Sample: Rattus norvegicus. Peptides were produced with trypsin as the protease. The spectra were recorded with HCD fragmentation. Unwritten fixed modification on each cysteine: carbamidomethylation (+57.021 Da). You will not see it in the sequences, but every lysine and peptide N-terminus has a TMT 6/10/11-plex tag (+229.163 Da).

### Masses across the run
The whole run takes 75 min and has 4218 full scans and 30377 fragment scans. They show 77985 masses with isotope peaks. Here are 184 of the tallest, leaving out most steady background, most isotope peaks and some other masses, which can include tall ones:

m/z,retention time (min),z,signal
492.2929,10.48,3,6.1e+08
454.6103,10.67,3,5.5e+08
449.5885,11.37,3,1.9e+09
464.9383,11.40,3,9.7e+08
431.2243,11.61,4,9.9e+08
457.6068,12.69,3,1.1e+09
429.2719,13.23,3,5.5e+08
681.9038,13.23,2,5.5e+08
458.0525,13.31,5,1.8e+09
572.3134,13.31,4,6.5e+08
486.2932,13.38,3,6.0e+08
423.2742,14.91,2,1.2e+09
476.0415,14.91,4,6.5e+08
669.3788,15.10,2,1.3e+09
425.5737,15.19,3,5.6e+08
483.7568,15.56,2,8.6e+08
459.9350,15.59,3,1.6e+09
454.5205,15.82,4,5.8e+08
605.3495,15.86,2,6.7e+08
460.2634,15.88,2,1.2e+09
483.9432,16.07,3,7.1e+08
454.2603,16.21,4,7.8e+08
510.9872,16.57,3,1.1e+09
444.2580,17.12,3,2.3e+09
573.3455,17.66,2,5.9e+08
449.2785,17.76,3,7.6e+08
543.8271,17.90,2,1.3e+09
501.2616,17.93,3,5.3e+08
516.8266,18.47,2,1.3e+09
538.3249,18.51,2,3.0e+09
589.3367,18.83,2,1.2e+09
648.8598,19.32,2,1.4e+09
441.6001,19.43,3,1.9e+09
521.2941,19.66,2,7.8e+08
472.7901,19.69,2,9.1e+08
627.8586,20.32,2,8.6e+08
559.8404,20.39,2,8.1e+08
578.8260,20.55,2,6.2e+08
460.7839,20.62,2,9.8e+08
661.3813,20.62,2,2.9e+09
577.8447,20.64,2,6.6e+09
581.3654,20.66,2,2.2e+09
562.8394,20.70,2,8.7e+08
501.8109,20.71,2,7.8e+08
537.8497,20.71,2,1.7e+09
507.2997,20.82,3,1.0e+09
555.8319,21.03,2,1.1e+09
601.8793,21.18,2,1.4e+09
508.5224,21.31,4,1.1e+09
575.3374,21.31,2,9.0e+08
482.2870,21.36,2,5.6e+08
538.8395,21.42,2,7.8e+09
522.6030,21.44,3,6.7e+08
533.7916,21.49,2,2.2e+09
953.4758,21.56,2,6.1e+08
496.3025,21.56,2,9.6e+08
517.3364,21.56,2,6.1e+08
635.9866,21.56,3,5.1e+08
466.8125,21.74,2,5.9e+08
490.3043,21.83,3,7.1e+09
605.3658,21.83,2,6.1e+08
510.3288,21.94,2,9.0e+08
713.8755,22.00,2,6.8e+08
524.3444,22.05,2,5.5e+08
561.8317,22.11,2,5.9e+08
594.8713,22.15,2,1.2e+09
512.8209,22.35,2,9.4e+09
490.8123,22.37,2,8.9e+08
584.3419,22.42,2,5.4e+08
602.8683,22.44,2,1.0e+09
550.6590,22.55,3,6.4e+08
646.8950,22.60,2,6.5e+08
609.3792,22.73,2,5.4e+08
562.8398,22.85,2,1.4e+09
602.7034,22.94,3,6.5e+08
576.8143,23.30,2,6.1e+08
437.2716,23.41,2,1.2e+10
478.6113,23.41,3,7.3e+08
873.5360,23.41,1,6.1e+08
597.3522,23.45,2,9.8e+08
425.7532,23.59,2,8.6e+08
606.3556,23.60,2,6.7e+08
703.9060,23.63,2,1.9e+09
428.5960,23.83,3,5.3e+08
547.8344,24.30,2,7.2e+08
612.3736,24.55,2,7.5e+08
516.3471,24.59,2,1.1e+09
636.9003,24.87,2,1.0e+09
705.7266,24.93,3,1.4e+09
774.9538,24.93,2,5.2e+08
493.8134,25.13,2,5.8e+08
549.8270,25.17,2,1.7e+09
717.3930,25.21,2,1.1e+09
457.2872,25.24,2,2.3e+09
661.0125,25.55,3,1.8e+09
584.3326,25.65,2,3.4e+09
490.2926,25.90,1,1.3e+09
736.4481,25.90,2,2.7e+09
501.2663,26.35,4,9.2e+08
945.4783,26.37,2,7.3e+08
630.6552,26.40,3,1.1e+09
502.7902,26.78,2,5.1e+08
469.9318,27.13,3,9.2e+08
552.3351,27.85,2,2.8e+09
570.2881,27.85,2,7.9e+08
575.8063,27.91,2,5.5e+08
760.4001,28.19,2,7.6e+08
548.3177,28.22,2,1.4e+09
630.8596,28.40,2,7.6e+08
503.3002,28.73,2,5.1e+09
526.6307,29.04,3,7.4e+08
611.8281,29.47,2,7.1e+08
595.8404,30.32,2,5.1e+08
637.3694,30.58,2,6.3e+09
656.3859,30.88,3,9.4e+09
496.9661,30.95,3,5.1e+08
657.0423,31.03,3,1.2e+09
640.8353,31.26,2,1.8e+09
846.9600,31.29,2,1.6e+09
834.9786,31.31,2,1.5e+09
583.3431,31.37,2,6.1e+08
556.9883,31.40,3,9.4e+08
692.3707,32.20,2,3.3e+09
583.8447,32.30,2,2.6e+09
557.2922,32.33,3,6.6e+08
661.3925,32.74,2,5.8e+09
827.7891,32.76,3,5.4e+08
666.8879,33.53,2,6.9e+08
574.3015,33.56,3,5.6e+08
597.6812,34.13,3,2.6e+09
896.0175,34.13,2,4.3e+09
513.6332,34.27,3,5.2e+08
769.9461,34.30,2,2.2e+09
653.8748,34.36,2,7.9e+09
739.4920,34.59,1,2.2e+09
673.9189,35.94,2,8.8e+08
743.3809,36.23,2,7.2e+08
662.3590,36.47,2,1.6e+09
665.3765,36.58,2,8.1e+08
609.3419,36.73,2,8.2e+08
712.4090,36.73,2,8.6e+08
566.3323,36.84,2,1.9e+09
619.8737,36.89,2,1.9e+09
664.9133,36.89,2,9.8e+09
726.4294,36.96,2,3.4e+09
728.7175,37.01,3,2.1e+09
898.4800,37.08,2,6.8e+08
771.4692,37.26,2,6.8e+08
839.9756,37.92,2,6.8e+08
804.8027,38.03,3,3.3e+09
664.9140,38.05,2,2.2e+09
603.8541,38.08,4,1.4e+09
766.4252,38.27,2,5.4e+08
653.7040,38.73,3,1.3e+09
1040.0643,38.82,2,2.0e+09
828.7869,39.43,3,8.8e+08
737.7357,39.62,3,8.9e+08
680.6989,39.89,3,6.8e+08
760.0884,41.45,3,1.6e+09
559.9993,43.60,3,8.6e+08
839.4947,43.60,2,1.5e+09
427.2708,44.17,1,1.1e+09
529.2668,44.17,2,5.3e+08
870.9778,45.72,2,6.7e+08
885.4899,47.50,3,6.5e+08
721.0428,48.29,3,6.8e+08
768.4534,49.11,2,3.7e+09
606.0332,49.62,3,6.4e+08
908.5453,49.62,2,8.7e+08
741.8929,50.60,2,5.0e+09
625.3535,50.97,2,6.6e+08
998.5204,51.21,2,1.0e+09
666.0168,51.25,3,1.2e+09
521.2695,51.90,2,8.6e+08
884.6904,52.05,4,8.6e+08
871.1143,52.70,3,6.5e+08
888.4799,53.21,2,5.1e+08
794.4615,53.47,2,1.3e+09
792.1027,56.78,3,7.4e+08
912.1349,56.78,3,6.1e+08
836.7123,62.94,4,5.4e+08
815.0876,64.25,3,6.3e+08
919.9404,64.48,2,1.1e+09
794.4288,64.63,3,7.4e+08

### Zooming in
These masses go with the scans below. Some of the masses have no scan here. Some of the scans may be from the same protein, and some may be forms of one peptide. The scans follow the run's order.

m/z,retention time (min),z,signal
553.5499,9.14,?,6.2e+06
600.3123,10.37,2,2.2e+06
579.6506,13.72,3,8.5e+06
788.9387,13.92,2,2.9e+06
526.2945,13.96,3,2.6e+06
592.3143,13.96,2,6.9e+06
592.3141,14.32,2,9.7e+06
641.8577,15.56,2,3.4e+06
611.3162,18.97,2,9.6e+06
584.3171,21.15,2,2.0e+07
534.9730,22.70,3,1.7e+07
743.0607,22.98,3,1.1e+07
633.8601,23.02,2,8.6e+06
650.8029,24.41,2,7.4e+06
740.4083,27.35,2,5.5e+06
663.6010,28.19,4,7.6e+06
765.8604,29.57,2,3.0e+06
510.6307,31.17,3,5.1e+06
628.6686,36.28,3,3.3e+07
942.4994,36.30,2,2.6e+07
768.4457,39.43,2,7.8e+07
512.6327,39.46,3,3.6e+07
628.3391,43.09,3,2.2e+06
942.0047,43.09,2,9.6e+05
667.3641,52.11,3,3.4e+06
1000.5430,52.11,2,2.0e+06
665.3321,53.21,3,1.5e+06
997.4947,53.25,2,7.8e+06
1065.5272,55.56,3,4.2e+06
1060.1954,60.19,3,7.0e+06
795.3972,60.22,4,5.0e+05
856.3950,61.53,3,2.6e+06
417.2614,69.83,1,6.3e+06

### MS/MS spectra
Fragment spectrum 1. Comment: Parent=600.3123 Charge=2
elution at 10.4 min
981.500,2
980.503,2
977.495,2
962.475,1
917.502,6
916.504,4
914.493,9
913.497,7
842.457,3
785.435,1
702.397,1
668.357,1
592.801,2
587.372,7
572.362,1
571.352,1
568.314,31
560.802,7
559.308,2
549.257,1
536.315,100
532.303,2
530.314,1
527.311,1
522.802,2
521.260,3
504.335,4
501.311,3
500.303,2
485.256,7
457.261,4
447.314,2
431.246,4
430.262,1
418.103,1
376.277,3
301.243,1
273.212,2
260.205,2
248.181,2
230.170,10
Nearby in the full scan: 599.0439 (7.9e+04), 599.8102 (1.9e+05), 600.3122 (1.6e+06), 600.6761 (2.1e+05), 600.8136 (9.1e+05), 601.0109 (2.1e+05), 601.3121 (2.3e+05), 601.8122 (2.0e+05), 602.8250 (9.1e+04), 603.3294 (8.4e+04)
Annotated peaks:
y(1) +K 376.277
y(2) +A 447.314
y(3) +G 504.335
b(3) +GM(ox)D 549.257
y(4)-CH4SO 587.372
y(5)-CH4SO 702.397
b(3)-CH4SO 485.256
a(3) 521.260
precursor-CH4SO++ 568.314
tag ion 230.170
Sequence: GM(ox)DM(ox)GAK
ID confidence: good, 90%
From: Prolow-density lipoprotein receptor-related protein 1 (Lrp1, G3V928)

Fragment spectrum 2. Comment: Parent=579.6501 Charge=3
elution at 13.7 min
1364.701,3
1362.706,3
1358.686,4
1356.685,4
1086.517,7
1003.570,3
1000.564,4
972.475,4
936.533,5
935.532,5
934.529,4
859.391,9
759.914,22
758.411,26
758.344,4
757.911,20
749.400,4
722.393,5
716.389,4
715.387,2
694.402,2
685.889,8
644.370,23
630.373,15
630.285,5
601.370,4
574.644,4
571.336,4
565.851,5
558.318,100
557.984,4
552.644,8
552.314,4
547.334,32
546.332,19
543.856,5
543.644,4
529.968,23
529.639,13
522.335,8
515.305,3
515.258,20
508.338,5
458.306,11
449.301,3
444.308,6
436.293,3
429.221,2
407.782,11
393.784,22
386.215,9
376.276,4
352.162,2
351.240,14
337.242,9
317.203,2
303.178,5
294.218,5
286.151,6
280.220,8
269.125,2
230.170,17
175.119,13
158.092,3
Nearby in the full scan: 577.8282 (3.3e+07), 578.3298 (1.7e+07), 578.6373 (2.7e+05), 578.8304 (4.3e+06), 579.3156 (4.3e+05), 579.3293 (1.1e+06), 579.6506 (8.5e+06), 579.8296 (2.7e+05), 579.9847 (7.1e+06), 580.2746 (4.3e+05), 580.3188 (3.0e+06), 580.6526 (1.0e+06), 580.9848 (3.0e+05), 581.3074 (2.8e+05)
Annotated peaks:
y(1) +R 175.119
y(2) +Q 303.178
b(1)++ +K 294.218
b(2)++ +N 351.240
b(3)++ +L 407.782
b(4)++ +T 458.306
b(5)++ +Q 522.335
b(7)++ +DE 644.370
y(1)-NH3 158.092
y(2)-NH3 286.151
y(3)-CH4SO 386.215
y(4)-CH4SO 515.258
y(5)-CH4SO 630.285
y(6)-CH4SO 758.344
y(7)-CH4SO 859.391
y(8)-CH4SO 972.475
y(9)-CH4SO 1086.517
b(4)-H2O++ 449.301
b(6)-NH3++ 571.336
precursor-CH4SO+++ 558.318
tag ion 230.170
Sequence: KNLTQDEM(ox)QR
ID confidence: firm, 99%
From: Eukaryotic translation initiation factor 3 subunit A (Eif3a, Q1JU68)

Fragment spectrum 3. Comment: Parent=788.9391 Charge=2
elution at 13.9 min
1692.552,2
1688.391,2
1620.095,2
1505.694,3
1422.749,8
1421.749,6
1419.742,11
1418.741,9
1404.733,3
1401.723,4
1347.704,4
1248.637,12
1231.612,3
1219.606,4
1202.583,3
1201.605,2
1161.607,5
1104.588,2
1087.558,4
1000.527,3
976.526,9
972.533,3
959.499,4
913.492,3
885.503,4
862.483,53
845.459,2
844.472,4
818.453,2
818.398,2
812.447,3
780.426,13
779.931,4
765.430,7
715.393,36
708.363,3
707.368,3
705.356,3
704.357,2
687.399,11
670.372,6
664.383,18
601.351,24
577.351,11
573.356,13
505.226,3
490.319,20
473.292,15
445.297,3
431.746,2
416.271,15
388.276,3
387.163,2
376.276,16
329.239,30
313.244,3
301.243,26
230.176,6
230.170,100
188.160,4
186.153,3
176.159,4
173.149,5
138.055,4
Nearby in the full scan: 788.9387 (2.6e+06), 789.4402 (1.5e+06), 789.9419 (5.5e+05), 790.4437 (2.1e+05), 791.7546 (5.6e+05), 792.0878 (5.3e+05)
Annotated peaks:
y(1) +K 376.276
y(2) +N 490.319
y(3) +S 577.351
y(4) +S 664.383
y(5) +T 765.430
y(6) +P 862.483
y(6)++ 431.746
y(7) +N 976.526
y(8) +Q 1104.588
y(9) +G 1161.607
y(10) +S 1248.637
b(1) +V 329.239
b(2) +S 416.271
b(3) +G 473.292
b(4) +Q 601.351
b(5) +N 715.393
b(6) +P 812.447
b(7) +T 913.492
b(8) +S 1000.527
b(9) +S 1087.558
b(10) +N 1201.605
y(6)-H2O 844.472
y(6)-NH3 845.459
y(7)-NH3 959.499
y(10)-NH3 1231.612
a(1) 301.243
a(2) 388.276
a(3) 445.297
a(4) 573.356
a(5) 687.399
a(7) 885.503
a(8) 972.533
precursor-H2O++ 779.931
precursor-NH3++ 780.426
int. SGQN 387.163
tag ion 230.170
Sequence: VSGQNPTSSNK
ID confidence: firm, 99%
From: Thy-1 membrane glycoprotein (Thy1, P01830)

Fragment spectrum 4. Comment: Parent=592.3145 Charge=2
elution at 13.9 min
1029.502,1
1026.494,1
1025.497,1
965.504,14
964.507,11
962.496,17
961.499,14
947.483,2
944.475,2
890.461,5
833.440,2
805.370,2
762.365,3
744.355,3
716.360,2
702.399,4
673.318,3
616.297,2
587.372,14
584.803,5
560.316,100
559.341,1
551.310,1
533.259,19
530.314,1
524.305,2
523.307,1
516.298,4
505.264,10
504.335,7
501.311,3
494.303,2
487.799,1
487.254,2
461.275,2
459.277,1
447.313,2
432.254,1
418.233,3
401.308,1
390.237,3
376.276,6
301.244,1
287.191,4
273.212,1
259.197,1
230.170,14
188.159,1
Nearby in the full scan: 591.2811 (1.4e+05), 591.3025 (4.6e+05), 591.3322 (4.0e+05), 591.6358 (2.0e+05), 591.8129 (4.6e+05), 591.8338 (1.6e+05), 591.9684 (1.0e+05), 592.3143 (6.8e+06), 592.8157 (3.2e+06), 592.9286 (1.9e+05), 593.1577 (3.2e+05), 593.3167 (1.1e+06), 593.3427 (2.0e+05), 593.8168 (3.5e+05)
Relative to scan 1, the neutral mass is about 16.00 Da lighter. The peaks in common include that scan's y(1), y(2) and y(3). Moved by the same mass: scan 1's b(3) to 533.259.
Annotated peaks:
y(1) +K 376.276
y(2) +A 447.313
y(3) +G 504.335
b(1) +G 287.191
b(2) +M 418.233
b(3) +D 533.259
y(4)-CH4SO 587.372
y(5)-CH4SO 702.399
y(6)-CH4SO 833.440
b(4)-CH4SO 616.297
b(5)-CH4SO 673.318
b(6)-CH4SO 744.355
a(1) 259.197
a(2) 390.237
a(3) 505.264
precursor-CH4SO++ 560.316
tag ion 230.170
Sequence: GMDM(ox)GAK
ID confidence: firm, 99%
From: Prolow-density lipoprotein receptor-related protein 1 (Lrp1, G3V928)

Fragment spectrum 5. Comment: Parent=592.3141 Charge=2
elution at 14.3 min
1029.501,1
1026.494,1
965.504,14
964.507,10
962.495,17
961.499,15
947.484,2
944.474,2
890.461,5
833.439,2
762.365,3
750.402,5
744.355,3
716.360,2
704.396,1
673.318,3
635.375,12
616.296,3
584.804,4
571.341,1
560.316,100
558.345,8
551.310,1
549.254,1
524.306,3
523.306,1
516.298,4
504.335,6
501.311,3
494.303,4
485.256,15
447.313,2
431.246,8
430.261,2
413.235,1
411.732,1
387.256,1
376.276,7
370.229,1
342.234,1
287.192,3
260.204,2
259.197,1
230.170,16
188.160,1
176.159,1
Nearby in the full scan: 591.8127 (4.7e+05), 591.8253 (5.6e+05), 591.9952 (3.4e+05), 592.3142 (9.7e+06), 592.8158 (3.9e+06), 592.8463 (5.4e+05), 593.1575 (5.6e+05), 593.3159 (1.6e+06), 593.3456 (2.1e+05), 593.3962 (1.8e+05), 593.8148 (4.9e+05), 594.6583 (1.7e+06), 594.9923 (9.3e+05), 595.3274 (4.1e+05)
The same precursor as scan 4 and at about the same time. A modification may sit on another residue here, which would move the fragments between the two sites. The peaks in common include that scan's b(1), y(1), y(2) and y(3).
Annotated peaks:
y(1) +K 376.276
y(2) +A 447.313
y(3) +G 504.335
y(4) +M 635.375
y(5) +D 750.402
b(1) +G 287.192
b(3) +M(ox)D 549.254
y(6)-CH4SO 833.439
b(2)-CH4SO 370.229
b(3)-CH4SO 485.256
b(4)-CH4SO 616.296
b(5)-CH4SO 673.318
b(6)-CH4SO 744.355
a(1) 259.197
precursor-CH4SO++ 560.316
tag ion 230.170
Sequence: GM(ox)DMGAK
ID confidence: good, 90%
From: Prolow-density lipoprotein receptor-related protein 1 (Lrp1, G3V928)

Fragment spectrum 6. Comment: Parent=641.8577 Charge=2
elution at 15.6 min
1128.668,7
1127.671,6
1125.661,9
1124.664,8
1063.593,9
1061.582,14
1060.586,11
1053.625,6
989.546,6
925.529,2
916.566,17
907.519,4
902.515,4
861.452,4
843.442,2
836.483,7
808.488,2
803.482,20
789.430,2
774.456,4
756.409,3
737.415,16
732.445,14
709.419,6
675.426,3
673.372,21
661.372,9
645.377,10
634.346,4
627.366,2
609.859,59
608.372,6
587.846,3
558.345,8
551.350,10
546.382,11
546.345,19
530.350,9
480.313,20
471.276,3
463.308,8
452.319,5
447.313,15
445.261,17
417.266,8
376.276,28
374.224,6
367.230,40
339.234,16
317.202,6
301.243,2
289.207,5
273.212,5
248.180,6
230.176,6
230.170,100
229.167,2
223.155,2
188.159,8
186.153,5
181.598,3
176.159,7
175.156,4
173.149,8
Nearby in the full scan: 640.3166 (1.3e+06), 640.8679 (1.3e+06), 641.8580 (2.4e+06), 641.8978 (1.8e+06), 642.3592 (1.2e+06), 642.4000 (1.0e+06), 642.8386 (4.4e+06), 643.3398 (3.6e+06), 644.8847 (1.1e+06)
Annotated peaks:
y(1) +K 376.276
y(2) +S 463.308
b(1) +S 317.202
b(2) +G 374.224
b(3) +A 445.261
b(4) +I 558.345
b(5) +D 673.372
y(3)-CH4SO 546.345
y(4)-CH4SO 661.372
y(5)-CH4SO 774.456
y(7)-CH4SO 902.515
b(6)-CH4SO 756.409
b(7)-CH4SO 843.442
a(1) 289.207
a(3) 417.266
a(4) 530.350
a(5) 645.377
precursor-CH4SO++ 609.859
tag ion 230.170
Sequence: SGAIDM(ox)SK
ID confidence: firm, 99%
From: Ankyrin 3 (Ank3, A0ABK0M8U1)

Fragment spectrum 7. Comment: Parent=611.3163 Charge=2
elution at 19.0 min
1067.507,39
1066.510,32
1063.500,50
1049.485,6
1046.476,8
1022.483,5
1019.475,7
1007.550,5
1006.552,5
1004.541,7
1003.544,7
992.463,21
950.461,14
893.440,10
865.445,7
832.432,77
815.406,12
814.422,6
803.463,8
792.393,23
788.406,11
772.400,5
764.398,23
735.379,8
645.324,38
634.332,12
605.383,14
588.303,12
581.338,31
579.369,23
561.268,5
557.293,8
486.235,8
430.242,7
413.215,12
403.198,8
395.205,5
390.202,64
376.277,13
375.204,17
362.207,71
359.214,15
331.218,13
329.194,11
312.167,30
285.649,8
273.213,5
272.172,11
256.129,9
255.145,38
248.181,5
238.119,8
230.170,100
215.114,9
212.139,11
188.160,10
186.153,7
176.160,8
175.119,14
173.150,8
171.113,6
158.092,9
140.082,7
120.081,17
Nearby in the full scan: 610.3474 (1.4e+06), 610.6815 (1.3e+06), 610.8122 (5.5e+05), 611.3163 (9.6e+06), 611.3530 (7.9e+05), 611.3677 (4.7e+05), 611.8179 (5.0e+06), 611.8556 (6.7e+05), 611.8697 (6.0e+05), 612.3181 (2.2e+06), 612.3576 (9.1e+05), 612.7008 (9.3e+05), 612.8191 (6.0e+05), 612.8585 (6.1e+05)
Annotated peaks:
y(1) +R 175.119
y(2) +P 272.172
y(3) +G 329.194
y(4) +T 430.242
y(6) +GF 634.332
y(7) +T 735.379
y(8) +P 832.432
b(1) +C 390.202
b(3) +PT 588.303
b(4) +G 645.324
b(5) +F 792.393
b(6) +T 893.440
b(7) +G 950.461
y(1)-NH3 158.092
y(2)-NH3 255.145
y(3)-NH3 312.167
y(4)-NH3 413.215
y(8)-H2O 814.422
y(8)-NH3 815.406
a(1) 362.207
a(5) 764.398
a(6) 865.445
int. PTG-H2O 238.119
int. PTG 256.129
int. PTGF 403.198
int. PTGFTG 561.268
imm(F) 120.081
tag ion 230.170
Sequence: CPTGFTGPR
ID confidence: firm, 99%
From: Prolow-density lipoprotein receptor-related protein 1 (Lrp1, G3V928)

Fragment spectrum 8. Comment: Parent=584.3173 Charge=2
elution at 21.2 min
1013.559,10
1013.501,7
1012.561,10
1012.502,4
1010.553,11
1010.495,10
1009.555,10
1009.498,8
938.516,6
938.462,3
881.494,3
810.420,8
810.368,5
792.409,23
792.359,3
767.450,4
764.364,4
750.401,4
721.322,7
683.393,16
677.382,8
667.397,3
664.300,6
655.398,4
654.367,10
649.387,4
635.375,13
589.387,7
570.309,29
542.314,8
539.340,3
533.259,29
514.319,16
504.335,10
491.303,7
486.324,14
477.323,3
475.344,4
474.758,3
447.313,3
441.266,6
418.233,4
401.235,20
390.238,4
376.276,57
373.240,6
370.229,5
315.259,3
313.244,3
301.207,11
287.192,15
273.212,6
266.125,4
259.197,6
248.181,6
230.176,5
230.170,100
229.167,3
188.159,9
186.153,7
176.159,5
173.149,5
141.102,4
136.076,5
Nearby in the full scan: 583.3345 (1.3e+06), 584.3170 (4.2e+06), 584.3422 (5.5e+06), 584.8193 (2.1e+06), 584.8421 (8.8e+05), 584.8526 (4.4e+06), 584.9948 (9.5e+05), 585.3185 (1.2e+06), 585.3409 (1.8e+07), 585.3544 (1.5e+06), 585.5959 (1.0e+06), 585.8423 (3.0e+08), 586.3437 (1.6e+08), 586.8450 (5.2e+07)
Against scan 5, the neutral mass is about 15.99 Da lighter. Recurring here: scan 5's b(1), y(1), y(2), y(3), y(4) and y(5). Moved by the same mass: that scan's b(3) to 533.259.
Annotated peaks:
y(1) +K 376.276
y(2) +A 447.313
y(3) +G 504.335
y(4) +M 635.375
y(5) +D 750.401
b(1) +G 287.192
b(2) +M 418.233
b(3) +D 533.259
b(4) +M 664.300
b(5) +G 721.322
b(6) +A 792.359
y(3)-H2O 486.324
a(1) 259.197
a(2) 390.238
a(6) 764.364
tag ion 230.170
Sequence: GMDMGAK
ID confidence: firm, 99%
From: Prolow-density lipoprotein receptor-related protein 1 (Lrp1, G3V928)

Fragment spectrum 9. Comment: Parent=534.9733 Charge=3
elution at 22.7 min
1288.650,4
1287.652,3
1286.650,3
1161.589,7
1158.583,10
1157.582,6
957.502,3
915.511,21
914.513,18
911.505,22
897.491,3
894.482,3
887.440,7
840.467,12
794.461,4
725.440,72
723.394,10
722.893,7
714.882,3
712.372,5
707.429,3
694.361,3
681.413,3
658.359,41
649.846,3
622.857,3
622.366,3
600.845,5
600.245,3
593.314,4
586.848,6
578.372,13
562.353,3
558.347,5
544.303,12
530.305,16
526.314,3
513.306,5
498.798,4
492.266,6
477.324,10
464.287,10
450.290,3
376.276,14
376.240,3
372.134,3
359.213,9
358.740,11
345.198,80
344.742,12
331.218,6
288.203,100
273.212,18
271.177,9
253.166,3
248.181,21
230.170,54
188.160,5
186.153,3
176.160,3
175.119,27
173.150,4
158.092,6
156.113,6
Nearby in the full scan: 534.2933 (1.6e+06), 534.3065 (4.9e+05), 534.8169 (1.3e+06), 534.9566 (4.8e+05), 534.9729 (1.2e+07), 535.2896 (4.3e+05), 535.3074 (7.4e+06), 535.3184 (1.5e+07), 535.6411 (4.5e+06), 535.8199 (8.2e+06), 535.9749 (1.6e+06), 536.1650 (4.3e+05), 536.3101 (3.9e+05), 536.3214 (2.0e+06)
Annotated peaks:
y(1) +R 175.119
y(2) +L 288.203
y(7) 887.440
y(8)++ +K 622.857
b(1) +E 359.213
b(2)++ +K 358.740
b(4)++ +PN 464.287
b(5)++ +C 544.303
b(6)++ +L 600.845
b(7)++ +D 658.359
y(1)-NH3 158.092
y(2)-NH3 271.177
b(7)-NH3++ 649.846
a(1) 331.218
int. PNC 372.134
int. PNCLD 600.245
tag ion 230.170
Sequence: EKPNCLDLR
ID confidence: firm, 99%
From: GDNF family receptor alpha-2 (Gfra2, O35977)

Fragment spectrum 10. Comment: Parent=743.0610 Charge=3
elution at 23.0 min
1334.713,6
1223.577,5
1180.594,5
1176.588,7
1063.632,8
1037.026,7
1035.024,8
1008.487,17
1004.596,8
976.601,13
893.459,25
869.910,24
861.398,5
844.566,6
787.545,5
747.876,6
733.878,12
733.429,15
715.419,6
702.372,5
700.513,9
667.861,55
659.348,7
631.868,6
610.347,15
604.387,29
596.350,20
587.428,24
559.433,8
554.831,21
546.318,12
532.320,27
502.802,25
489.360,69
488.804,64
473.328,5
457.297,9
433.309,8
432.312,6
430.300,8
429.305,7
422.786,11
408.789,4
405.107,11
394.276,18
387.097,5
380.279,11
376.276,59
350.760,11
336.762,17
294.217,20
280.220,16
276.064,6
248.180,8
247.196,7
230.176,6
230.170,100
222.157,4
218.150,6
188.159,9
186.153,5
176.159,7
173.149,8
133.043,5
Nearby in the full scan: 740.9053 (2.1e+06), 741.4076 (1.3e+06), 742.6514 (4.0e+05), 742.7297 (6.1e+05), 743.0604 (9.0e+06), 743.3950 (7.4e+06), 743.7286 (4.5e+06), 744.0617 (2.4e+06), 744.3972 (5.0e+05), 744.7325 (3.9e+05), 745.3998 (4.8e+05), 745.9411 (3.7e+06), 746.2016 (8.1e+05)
Annotated peaks:
y(1) +K 376.276
y(2) +L 489.360
y(3) +D 604.387
y(4) +E 733.429
y(5) +C 893.459
y(6) +D 1008.487
y(8) +SQ 1223.577
b(1) +K 587.428
b(1)++ 294.217
b(2) +L 700.513
b(2)++ 350.760
b(3) +S 787.545
b(3)++ 394.276
b(4) +G 844.566
b(4)++ 422.786
b(5) +C 1004.596
b(5)++ 502.802
b(6)++ +S 546.318
b(7)++ +Q 610.347
b(8) +D 1334.713
b(8)++ 667.861
b(9)++ +C 747.876
b(11)++ +ED 869.910
y(4)-H2O 715.419
b(8)-NH3++ 659.348
b(11)-NH3++ 861.398
a(1) 559.433
a(5) 976.601
int. DC 276.064
int. DCE-H2O 387.097
int. DCE 405.107
imm(C(cam)) 133.043
tag ion 230.170
Sequence: KLSGCSQDCEDLK
ID confidence: firm, 99%
From: Prolow-density lipoprotein receptor-related protein 1 (Lrp1, G3V928)

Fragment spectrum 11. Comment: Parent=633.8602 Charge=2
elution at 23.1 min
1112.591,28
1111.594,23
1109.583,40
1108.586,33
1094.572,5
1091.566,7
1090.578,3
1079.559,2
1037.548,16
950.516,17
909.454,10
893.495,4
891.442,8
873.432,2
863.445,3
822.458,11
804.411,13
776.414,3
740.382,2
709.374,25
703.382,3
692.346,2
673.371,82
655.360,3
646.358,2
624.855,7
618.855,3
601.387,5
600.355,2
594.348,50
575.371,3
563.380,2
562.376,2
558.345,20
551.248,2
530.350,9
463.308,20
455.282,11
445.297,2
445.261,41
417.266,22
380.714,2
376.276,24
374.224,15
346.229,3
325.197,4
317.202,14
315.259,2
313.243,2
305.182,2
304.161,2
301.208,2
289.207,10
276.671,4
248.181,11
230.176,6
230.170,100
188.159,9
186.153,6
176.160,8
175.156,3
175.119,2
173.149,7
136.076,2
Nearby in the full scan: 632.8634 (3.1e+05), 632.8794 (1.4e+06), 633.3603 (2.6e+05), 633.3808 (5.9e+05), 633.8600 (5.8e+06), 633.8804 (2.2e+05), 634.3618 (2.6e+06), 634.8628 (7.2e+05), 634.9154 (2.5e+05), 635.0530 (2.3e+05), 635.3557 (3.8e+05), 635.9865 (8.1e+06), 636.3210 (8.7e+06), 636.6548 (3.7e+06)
Against scan 6, the neutral mass is about 16.00 Da lighter. The peaks in common include that scan's b(1), b(2), b(3), b(4), b(5), y(1) and y(2).
Annotated peaks:
y(1) +K 376.276
y(2) +S 463.308
y(3) +M 594.348
y(4) +D 709.374
y(5) +I 822.458
y(6) +A 893.495
y(7) +G 950.516
b(1) +S 317.202
b(2) +G 374.224
b(3) +A 445.261
b(4) +I 558.345
b(5) +D 673.371
b(6) +M 804.411
b(7) +S 891.442
y(2)-H2O 445.297
y(4)-NH3 692.346
b(5)-H2O 655.360
b(7)-H2O 873.432
a(1) 289.207
a(2) 346.229
a(3) 417.266
a(4) 530.350
a(6) 776.414
a(7) 863.445
precursor-H2O++ 624.855
tag ion 230.170
Sequence: SGAIDMSK
ID confidence: firm, 99%
From: Ankyrin 3 (Ank3, A0ABK0M8U1)

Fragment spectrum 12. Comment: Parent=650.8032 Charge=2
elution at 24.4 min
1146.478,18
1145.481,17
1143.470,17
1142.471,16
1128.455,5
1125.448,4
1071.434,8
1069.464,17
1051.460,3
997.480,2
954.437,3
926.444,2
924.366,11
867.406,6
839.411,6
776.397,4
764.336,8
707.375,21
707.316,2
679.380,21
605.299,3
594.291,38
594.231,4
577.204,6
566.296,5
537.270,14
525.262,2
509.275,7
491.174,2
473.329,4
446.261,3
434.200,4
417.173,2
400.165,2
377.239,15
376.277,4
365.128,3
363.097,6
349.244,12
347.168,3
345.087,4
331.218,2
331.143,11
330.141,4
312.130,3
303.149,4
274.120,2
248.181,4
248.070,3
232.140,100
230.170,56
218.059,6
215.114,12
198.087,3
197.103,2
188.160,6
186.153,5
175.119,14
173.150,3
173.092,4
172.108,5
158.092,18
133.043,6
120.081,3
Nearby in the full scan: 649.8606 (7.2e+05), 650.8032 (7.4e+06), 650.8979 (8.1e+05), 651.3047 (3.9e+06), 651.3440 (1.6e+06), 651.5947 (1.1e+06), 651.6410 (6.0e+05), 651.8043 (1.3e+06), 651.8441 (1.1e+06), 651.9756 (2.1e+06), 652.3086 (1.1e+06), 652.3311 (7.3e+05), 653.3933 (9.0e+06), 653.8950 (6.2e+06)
Annotated peaks:
y(1) +R 175.119
y(2) +G 232.140
y(3) +D 347.168
y(4) +S 434.200
y(5) +C 594.231
y(6) +I 707.316
y(7) +G 764.336
y(8) +C 924.366
b(1) +F 377.239
b(2) +C 537.270
b(3) +G 594.291
b(4) +I 707.375
b(5) +C 867.406
b(6) +S 954.437
b(7) +D 1069.464
y(1)-NH3 158.092
y(2)-NH3 215.114
y(3)-NH3 330.141
y(4)-NH3 417.173
y(5)-NH3 577.204
b(7)-H2O 1051.460
a(1) 349.244
a(2) 509.275
a(3) 566.296
a(4) 679.380
a(5) 839.411
a(6) 926.444
int. CG 218.059
int. CS 248.070
int. IC 274.120
int. CGI 331.143
int. CSD-H2O 345.087
int. CSD 363.097
int. CGIC 491.174
imm(F) 120.081
imm(C(cam)) 133.043
tag ion 230.170
Sequence: FCGICSDGR
ID confidence: firm, 99%
From: CCN family member 3 (Ccn3, Q9QZQ5)

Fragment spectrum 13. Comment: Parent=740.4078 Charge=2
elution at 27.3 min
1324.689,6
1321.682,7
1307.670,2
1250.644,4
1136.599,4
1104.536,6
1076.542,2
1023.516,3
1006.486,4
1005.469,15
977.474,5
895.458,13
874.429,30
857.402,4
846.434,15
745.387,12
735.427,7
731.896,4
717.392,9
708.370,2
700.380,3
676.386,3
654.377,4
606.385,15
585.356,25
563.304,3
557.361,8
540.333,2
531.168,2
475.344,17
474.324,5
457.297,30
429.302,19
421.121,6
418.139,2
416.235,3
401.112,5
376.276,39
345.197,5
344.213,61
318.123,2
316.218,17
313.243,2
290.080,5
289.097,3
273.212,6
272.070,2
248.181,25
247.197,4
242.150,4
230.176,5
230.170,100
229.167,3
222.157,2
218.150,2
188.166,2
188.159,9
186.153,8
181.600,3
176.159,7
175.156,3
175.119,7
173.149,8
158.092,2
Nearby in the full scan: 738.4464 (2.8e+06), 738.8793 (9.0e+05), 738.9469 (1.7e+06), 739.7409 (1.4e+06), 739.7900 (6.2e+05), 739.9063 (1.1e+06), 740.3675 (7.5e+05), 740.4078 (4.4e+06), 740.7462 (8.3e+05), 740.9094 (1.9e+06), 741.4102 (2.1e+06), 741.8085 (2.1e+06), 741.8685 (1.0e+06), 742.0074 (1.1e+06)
Annotated peaks:
y(1) +K 376.276
y(2) +V 475.344
y(3) +M 606.385
y(4) +E 735.427
y(5) +C 895.458
y(6) +Q 1023.516
y(7) +L 1136.599
b(1) +N 344.213
b(2) +L 457.297
b(3) +Q 585.356
b(4) +C 745.387
b(5) +E 874.429
b(6) +M 1005.469
b(7) +V 1104.536
y(6)-NH3 1006.486
b(5)-NH3 857.402
a(1) 316.218
a(2) 429.302
a(3) 557.361
a(4) 717.392
a(5) 846.434
a(6) 977.474
a(7) 1076.542
precursor-NH3++ 731.896
int. LQ 242.150
int. CE-H2O 272.070
int. QC 289.097
int. CE 290.080
int. QCE 418.139
int. CEM 421.121
tag ion 230.170
Sequence: NLQCEMVK
ID confidence: firm, 99%
From: CCN family member 3 (Ccn3, Q9QZQ5)

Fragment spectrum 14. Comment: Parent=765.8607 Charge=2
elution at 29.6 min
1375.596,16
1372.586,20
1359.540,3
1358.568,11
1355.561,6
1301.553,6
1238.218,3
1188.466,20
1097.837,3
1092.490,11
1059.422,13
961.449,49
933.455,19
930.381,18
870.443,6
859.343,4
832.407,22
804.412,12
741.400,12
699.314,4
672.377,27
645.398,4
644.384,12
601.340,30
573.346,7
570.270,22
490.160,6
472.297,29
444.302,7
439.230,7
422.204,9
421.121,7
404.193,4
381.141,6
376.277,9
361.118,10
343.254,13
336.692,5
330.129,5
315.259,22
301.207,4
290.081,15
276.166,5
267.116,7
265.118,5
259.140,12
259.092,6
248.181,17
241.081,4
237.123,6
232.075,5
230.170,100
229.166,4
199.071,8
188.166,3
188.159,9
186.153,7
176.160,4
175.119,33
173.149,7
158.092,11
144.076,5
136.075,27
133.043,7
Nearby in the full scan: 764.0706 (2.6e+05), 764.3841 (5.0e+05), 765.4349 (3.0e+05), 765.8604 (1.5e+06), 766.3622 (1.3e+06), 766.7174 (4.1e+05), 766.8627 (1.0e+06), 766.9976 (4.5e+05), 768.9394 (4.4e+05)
Annotated peaks:
y(1) +R 175.119
y(2) +T 276.166
y(3) +Y 439.230
y(4) +M 570.270
y(5) +E 699.314
y(6) +C 859.343
y(7) +A 930.381
y(8) +E 1059.422
y(9) +E 1188.466
b(1) +I 343.254
b(2) +E 472.297
b(3) +E 601.340
b(4) +A 672.377
b(5) +C 832.407
b(6) +E 961.449
b(7) +M 1092.490
y(1)-NH3 158.092
y(2)-NH3 259.140
y(3)-NH3 422.204
a(1) 315.259
a(2) 444.302
a(3) 573.346
a(4) 644.384
a(5) 804.412
a(6) 933.455
int. AC 232.075
int. YT-CO 237.123
int. EE-H2O 241.081
int. EE 259.092
int. YT 265.118
int. CE 290.081
int. EEA 330.129
int. EAC 361.118
int. CEM 421.121
int. EEAC 490.160
imm(C(cam)) 133.043
imm(Y) 136.075
tag ion 230.170
Sequence: IEEACEMYTR
ID confidence: firm, 99%
From: Beta-soluble NSF attachment protein (Napb, P85969)

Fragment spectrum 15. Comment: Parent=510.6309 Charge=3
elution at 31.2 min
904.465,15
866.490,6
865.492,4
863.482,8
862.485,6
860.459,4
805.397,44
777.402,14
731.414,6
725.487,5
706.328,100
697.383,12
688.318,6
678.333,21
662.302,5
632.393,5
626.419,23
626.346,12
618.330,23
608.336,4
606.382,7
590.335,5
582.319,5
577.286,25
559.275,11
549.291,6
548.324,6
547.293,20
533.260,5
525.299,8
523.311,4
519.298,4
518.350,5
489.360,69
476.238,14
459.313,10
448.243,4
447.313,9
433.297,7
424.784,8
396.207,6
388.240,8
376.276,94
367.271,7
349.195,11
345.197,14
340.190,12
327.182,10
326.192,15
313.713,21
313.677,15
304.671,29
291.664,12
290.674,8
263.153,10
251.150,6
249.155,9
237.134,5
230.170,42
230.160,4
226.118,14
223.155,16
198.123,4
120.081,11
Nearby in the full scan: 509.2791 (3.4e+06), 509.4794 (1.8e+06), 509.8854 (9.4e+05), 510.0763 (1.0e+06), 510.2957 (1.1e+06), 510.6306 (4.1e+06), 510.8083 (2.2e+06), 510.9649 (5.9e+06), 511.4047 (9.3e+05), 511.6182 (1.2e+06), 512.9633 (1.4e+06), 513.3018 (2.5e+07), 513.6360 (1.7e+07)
Annotated peaks:
y(1) +K 376.276
y(2) +I 489.360
y(3) +H 626.419
y(3)++ 313.713
y(4) +V 725.487
b(1) +D 345.197
b(2) +M 476.238
b(3) +T 577.286
b(4) +E 706.328
b(5) +V 805.397
b(6) +V 904.465
b(3)-H2O 559.275
b(4)-H2O 688.318
a(2) 448.243
a(3) 549.291
a(4) 678.333
a(5) 777.402
int. HI-CO 223.155
int. VH 237.134
int. HI 251.150
tag ion 230.170
Sequence: DMTEVVHIK
ID confidence: firm, 99%
From: EMAP like 6 (Eml6, A0ABK0LRF1)

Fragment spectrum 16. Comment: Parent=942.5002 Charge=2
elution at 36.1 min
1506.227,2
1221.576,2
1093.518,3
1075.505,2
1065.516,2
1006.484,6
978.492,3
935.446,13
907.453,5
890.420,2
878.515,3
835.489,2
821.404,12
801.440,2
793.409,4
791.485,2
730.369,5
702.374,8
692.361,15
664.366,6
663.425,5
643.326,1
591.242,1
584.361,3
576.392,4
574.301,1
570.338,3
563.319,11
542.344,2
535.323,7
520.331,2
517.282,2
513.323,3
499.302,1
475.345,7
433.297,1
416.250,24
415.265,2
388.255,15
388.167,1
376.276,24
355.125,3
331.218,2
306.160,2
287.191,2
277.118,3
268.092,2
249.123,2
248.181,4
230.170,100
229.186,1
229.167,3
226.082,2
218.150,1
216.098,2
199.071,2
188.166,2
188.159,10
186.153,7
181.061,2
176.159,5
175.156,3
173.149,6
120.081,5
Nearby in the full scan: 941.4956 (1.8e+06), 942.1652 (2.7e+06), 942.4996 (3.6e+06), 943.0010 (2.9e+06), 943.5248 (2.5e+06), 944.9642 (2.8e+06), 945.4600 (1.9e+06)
Annotated peaks:
y(1) +K 376.276
y(2) +V 475.345
y(3) +T 576.392
y(4) +S 663.425
y(5) +Q 791.485
y(6) +S 878.515
b(1) +W 416.250
b(2) +F 563.319
b(3) +E 692.361
b(4) +E 821.404
b(5) +N 935.446
b(6) +A 1006.484
b(7) +S 1093.518
b(8) +Q 1221.576
b(7)-H2O 1075.505
a(1) 388.255
a(2) 535.323
a(3) 664.366
a(4) 793.409
a(5) 907.453
a(6) 978.492
a(7) 1065.516
int. SQ 216.098
int. FE-CO 249.123
int. FE 277.118
imm(F) 120.081
tag ion 230.170
Sequence: WFEENASQSTVK
ID confidence: firm, 99%
From: Interleukin enhancer-binding factor 2 (Ilf2, Q7TP98)

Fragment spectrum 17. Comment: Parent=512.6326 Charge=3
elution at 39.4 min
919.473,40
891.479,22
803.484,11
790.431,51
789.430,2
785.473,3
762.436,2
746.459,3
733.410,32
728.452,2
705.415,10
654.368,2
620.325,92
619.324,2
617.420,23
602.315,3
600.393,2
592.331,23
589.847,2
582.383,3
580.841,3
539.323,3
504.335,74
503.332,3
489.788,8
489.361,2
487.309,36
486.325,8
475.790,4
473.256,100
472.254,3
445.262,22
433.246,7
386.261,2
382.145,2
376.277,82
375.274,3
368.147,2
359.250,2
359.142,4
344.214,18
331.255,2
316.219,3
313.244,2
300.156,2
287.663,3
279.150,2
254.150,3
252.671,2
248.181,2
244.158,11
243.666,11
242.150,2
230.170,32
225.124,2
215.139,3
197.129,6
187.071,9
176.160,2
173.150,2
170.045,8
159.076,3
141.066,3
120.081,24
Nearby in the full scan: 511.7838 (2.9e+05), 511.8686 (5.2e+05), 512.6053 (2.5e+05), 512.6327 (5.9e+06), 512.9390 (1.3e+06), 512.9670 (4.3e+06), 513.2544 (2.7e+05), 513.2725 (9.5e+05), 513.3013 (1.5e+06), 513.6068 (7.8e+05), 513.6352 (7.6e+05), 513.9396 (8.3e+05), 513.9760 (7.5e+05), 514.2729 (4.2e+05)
Annotated peaks:
y(1) +K 376.277
y(2) +Q 504.335
y(2)++ 252.671
y(3) +L 617.420
y(4) +E 746.459
y(5) +G 803.484
b(1) +N 344.214
b(2) +E 473.256
b(3) +F 620.325
b(4) +L 733.410
b(5) +G 790.431
b(6) +E 919.473
y(1)-NH3 359.250
y(2)-H2O 486.325
y(2)-NH3 487.309
y(2)-NH3++ 244.158
y(3)-NH3 600.393
y(4)-H2O 728.452
y(5)-H2O 785.473
b(3)-H2O 602.315
a(1) 316.219
a(2) 445.262
a(3) 592.331
a(4) 705.415
a(5) 762.436
a(6) 891.479
int. GE-CO 159.076
int. GE 187.071
int. LQ 242.150
int. LGE 300.156
imm(F) 120.081
tag ion 230.170
Sequence: NEFLGELQK
ID confidence: firm, 99%
From: Septin-11 (Septin11, B3GNI6)

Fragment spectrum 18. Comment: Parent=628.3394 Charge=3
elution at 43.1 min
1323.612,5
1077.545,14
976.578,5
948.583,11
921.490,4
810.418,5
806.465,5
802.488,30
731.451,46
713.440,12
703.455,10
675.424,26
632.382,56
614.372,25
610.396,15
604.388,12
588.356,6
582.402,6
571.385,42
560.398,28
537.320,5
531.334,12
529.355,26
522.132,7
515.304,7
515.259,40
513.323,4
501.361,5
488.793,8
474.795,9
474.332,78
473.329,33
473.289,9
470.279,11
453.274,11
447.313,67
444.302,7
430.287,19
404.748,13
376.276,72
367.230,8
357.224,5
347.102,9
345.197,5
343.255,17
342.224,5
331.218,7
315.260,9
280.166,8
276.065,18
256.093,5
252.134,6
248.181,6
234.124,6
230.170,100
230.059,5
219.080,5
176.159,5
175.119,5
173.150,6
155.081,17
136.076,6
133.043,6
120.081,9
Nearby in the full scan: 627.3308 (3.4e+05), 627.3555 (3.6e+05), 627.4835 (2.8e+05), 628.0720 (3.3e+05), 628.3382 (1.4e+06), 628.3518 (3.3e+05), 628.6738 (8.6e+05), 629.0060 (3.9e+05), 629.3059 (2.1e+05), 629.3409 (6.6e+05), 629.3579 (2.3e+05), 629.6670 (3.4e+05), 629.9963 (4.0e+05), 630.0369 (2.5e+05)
Annotated peaks:
y(1) +K 376.276
y(2) +A 447.313
y(3) +L 560.398
y(4) +D 675.424
y(5) +M 806.465
y(6) +D 921.490
b(1) +I 343.255
b(2) +T 444.302
b(3) +S 531.334
b(4) +T 632.382
b(5) +V 731.451
b(6) +A 802.488
b(8) +CD 1077.545
b(10) +MD 1323.612
y(2)-NH3 430.287
b(3)-H2O 513.323
b(4)-H2O 614.372
b(5)-H2O 713.440
a(1) 315.260
a(4) 604.388
a(5) 703.455
int. CD 276.065
int. ACD 347.102
int. CDMD 522.132
imm(C(cam)) 133.043
tag ion 230.170
Sequence: ITSTVACDMDLAK
ID confidence: firm, 99%
From: Gamma-aminobutyric acid receptor subunit delta (Gabrd, P18506)

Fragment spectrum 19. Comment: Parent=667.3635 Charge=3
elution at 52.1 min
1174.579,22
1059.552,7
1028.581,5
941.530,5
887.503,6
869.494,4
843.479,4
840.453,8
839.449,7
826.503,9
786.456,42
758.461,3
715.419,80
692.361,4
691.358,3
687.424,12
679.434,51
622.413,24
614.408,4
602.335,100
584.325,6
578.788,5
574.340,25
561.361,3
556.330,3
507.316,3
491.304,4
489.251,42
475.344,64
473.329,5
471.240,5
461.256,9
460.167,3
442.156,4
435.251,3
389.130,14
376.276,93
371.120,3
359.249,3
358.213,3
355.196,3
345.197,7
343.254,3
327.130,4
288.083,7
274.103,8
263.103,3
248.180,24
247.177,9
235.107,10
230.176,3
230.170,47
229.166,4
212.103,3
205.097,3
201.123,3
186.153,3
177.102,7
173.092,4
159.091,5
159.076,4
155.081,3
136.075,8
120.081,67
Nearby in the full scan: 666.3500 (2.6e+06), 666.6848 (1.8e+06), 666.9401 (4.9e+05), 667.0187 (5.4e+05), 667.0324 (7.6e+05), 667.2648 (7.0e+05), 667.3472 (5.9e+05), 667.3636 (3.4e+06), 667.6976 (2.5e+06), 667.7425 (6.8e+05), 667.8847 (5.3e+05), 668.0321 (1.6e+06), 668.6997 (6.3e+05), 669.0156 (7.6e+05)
Annotated peaks:
y(1) +K 376.276
y(2) +V 475.344
y(3) +F 622.413
y(4) +G 679.434
y(5) +F 826.503
y(6) +D 941.530
b(1) +D 345.197
b(3) +GS 489.251
b(4) +L 602.335
b(5) +L 715.419
b(6) +A 786.456
b(7) +T 887.503
b(9) +GD 1059.552
b(10) +D 1174.579
y(1)-NH3 359.249
y(11)-NH3++ 691.358
b(3)-H2O 471.240
b(4)-H2O 584.325
b(7)-H2O 869.494
a(3) 461.256
a(4) 574.340
a(5) 687.424
a(6) 758.461
int. AT-H2O 155.081
int. TG 159.076
int. AT 173.092
int. FG-CO 177.102
int. SL 201.123
int. FG 205.097
int. DF-CO 235.107
int. DF 263.103
int. TGD 274.103
int. GDD 288.083
int. TGDD 389.130
imm(F) 120.081
tag ion 230.170
Sequence: DGSLLATGDDFGFVK
ID confidence: firm, 99%
From: EMAP like 6 (Eml6, A0ABK0LRF1)

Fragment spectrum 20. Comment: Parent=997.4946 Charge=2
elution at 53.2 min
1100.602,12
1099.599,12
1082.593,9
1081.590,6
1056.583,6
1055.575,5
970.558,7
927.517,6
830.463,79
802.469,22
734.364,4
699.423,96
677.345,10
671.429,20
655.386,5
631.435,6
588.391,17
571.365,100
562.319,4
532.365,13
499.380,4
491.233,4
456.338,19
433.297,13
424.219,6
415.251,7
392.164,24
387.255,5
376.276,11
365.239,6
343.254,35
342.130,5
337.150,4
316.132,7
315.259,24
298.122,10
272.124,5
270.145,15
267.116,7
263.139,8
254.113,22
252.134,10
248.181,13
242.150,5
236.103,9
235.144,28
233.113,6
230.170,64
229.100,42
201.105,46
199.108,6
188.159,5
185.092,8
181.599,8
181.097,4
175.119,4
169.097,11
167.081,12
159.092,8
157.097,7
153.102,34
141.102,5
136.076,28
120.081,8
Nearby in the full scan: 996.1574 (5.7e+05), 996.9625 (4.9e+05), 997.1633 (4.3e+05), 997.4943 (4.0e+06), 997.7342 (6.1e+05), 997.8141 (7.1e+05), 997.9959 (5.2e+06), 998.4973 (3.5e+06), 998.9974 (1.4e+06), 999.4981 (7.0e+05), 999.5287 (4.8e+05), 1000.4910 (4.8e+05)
Annotated peaks:
y(2) +VD 233.113
b(1) +I 343.254
b(2) +L 456.338
b(3) +D 571.365
b(4) +Q 699.423
b(5) +M 830.463
b(6) +P 927.517
b(8) +AT 1099.599
b(8)-H2O 1081.590
a(1) 315.259
a(4) 671.429
a(5) 802.469
int. PAT-H2O 252.134
int. PSS-H2O 254.113
int. PAT 270.145
int. PSS 272.124
int. SPM-H2O 298.122
int. SPM 316.132
int. PMY 392.164
int. PMYV 491.233
imm(Y) 136.076
tag ion 230.170
b(8) isotope 1100.602
Sequence: ILDQMPATPSSPMYVD
ID confidence: firm, 99%
From: mitogen-activated protein kinase kinase (Map2k4, A0ABK0L269)

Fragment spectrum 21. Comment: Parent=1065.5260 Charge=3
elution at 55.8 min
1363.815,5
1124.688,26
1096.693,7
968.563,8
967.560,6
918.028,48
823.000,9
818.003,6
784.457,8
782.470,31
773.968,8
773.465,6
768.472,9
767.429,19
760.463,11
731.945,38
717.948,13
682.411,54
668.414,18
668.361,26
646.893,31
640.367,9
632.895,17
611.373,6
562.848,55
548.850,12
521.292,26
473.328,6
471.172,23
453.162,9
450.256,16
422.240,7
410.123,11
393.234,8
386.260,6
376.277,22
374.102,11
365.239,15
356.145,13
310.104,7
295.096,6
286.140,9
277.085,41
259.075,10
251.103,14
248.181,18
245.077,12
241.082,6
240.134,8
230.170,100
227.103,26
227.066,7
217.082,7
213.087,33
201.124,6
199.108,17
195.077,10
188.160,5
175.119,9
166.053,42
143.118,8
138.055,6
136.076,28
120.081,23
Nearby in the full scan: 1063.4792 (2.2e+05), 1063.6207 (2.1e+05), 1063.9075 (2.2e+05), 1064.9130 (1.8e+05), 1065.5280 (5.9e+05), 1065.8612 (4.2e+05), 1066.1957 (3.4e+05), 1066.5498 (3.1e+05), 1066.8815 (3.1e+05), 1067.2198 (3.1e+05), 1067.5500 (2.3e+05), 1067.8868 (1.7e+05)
Annotated peaks:
y(1) +M(ox) 166.053
y(2) +E 295.096
y(3) +D 410.123
b(1) +Y 393.234
b(2) +G 450.256
b(3) +A 521.292
b(4) +F 668.361
b(5) +V 767.429
b(6) +K 1124.688
b(6)++ 562.848
b(7)++ +P 611.373
b(8)++ +A 646.893
b(9) +A 1363.815
b(9)++ 682.411
b(10)++ +V 731.945
b(11)++ +T 782.470
b(14)++ +VGD 918.028
y(2)-H2O 277.085
b(11)-H2O++ 773.465
b(12)-H2O++ 823.000
a(1) 365.239
a(4) 640.367
a(6) 1096.693
int. PE-CO 199.108
int. VT 201.124
int. ED-CO 217.082
int. ED-H2O 227.066
int. PE 227.103
int. PAA 240.134
int. ED 245.077
int. GLD 286.140
int. PEE 356.145
int. PEED 471.172
imm(F) 120.081
imm(Y) 136.076
tag ion 230.170
b(11)-H2O++ isotope 773.968
Sequence: YGAFVKPAAVTVGDFPEEDYGLDEM(ox)
ID confidence: firm, 99%
From: Tubulin-folding cofactor B (Tbcb, Q1RP74)

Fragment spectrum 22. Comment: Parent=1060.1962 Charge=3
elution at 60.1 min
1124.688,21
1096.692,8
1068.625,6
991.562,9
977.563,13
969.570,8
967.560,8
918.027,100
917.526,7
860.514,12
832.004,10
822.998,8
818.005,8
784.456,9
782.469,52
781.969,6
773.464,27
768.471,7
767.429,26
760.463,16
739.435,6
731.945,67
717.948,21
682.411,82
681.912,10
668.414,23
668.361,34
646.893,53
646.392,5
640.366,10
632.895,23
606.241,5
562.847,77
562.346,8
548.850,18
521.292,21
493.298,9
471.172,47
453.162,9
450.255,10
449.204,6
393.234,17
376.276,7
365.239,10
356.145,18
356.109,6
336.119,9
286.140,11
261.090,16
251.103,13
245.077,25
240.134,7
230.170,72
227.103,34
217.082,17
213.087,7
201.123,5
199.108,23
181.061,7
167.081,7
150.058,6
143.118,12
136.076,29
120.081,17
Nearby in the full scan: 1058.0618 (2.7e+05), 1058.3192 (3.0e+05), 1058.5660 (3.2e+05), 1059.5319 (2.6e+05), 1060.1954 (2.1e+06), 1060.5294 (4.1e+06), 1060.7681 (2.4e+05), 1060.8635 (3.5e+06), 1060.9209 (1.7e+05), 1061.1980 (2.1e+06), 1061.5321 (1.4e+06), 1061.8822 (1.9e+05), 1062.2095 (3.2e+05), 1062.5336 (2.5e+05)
Against scan 21, this peptide measures about 15.99 Da lighter. Shared peaks include scan 21's b(5), b(6), b(6)++, b(8)++, b(9)++, b(10)++, b(11)++ and b(14)++. Moved by the same mass: that scan's y(1) to 150.058.
Annotated peaks:
y(1) +M 150.058
b(1) +Y 393.234
b(2) +G 450.255
b(3) +A 521.292
b(4) +F 668.361
b(5) +V 767.429
b(6) +K 1124.688
b(6)++ 562.847
b(8)++ +PA 646.893
b(9)++ +A 682.411
b(10)++ +V 731.945
b(11)++ +T 782.469
b(12)++ +V 832.004
b(13)++ +G 860.514
b(14)++ +D 918.027
b(15)++ +F 991.562
y(2)-H2O 261.090
b(11)-H2O++ 773.464
b(12)-H2O++ 822.998
a(1) 365.239
a(3) 493.298
a(4) 640.366
a(5) 739.435
a(6) 1096.692
int. PE-CO 199.108
int. VT 201.123
int. ED-CO 217.082
int. PE 227.103
int. PAA 240.134
int. ED 245.077
int. GLD 286.140
int. DYG 336.119
int. PEE 356.145
int. DYGL 449.204
int. PEED 471.172
imm(F) 120.081
imm(Y) 136.076
tag ion 230.170
Sequence: YGAFVKPAAVTVGDFPEEDYGLDEM
ID confidence: firm, 99%
From: Tubulin-folding cofactor B (Tbcb, Q1RP74)

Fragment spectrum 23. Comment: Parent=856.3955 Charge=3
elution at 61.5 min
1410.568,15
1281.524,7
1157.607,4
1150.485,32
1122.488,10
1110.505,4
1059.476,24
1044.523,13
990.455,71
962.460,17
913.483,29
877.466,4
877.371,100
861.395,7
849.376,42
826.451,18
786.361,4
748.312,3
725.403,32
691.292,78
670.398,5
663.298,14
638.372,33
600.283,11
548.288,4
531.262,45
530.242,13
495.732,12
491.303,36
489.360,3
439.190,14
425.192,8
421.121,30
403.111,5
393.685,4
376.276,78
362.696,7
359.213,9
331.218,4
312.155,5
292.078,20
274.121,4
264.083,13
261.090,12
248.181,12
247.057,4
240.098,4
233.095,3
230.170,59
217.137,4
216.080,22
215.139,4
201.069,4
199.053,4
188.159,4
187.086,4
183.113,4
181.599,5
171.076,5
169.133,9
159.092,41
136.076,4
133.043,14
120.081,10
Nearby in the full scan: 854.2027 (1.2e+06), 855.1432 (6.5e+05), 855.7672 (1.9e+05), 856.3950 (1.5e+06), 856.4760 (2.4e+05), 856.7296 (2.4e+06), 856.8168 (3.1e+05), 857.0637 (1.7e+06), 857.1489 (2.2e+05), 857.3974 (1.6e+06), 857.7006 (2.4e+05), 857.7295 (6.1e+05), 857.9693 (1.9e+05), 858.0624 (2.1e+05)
Annotated peaks:
y(1) +K 376.276
y(2) +D 491.303
y(3) +F 638.372
y(4) +S 725.403
y(5) +T 826.451
y(6) +S 913.483
y(7) +M 1044.523
y(8) +L 1157.607
b(1) +E 359.213
b(3) +GD 531.262
b(4) +C 691.292
b(5) +W 877.371
b(6) +I 990.455
b(7) +C 1150.485
b(8) +M 1281.524
b(9) +E 1410.568
a(1) 331.218
a(4) 663.298
a(5) 849.376
a(6) 962.460
a(7) 1122.488
int. ME-CO 233.095
int. ME 261.090
int. CM-CO 264.083
int. IC 274.121
int. CM 292.078
int. CME-H2O 403.111
int. CME 421.121
imm(F) 120.081
imm(C(cam)) 133.043
imm(W) 159.092
tag ion 230.170
Sequence: EGDCWICMELMSTSFDK
ID confidence: firm, 99%
From: mitogen-activated protein kinase kinase (Map2k4, A0ABK0L269)

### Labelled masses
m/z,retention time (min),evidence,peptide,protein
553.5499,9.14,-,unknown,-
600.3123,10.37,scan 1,GM(ox)DM(ox)GAK,Lrp1
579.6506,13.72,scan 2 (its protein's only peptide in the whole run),KNLTQDEM(ox)QR,Eif3a (rests on one peptide)
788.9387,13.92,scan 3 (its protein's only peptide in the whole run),VSGQNPTSSNK,Thy1 (rests on one peptide)
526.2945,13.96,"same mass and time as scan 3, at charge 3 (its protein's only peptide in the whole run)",VSGQNPTSSNK,Thy1 (rests on one peptide)
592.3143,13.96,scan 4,GMDM(ox)GAK,Lrp1
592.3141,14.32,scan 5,GM(ox)DMGAK,Lrp1
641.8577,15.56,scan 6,SGAIDM(ox)SK,Ank3
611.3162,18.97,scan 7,CPTGFTGPR,Lrp1
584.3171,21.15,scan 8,GMDMGAK,Lrp1
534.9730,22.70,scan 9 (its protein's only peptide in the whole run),EKPNCLDLR,Gfra2 (rests on one peptide)
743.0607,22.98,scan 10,KLSGCSQDCEDLK,Lrp1
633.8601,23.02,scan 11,SGAIDMSK,Ank3
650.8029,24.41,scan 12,FCGICSDGR,Ccn3
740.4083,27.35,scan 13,NLQCEMVK,Ccn3
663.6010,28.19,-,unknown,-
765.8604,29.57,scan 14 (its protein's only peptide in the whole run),IEEACEMYTR,Napb (rests on one peptide)
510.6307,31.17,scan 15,DMTEVVHIK,Eml6
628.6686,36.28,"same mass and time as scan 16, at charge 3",WFEENASQSTVK,Ilf2
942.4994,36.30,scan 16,WFEENASQSTVK,Ilf2
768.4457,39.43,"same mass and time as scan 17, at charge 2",NEFLGELQK,Septin11
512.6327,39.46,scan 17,NEFLGELQK,Septin11
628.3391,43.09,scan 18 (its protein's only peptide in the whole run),ITSTVACDMDLAK,Gabrd (rests on one peptide)
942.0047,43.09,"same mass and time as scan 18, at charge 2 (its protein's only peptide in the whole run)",ITSTVACDMDLAK,Gabrd (rests on one peptide)
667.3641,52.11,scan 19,DGSLLATGDDFGFVK,Eml6
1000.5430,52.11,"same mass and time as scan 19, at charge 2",DGSLLATGDDFGFVK,Eml6
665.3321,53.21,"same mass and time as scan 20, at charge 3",ILDQMPATPSSPMYVD,Map2k4
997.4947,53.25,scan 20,ILDQMPATPSSPMYVD,Map2k4
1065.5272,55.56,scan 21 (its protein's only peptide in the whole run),YGAFVKPAAVTVGDFPEEDYGLDEM(ox),Tbcb (rests on one peptide)
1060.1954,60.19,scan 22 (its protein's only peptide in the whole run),YGAFVKPAAVTVGDFPEEDYGLDEM,Tbcb (rests on one peptide)
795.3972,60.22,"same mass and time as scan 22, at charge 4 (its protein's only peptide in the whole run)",YGAFVKPAAVTVGDFPEEDYGLDEM,Tbcb (rests on one peptide)
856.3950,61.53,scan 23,EGDCWICMELMSTSFDK,Map2k4
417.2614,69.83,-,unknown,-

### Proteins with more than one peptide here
- Scans 1, 4, 5, 7, 8 and 10: 3 peptides of Prolow-density lipoprotein receptor-related protein 1 (Lrp1, G3V928). These scans cover residues 541-547, 2949-2961 and 4259-4267 of its 4545 residues.
- Scans 12 and 13: 2 peptides of CCN family member 3 (Ccn3, Q9QZQ5). These scans cover residues 226-233 and 285-293 of its 351 residues.
- Scans 15 and 19: 2 peptides of EMAP like 6 (Eml6, A0ABK0LRF1). These scans cover residues 397-405 and 1204-1218 of its 1966 residues.
- Scans 20 and 23: 2 peptides of mitogen-activated protein kinase kinase (Map2k4, A0ABK0L269). These scans cover residues 207-223 and 420-435 of its 435 residues.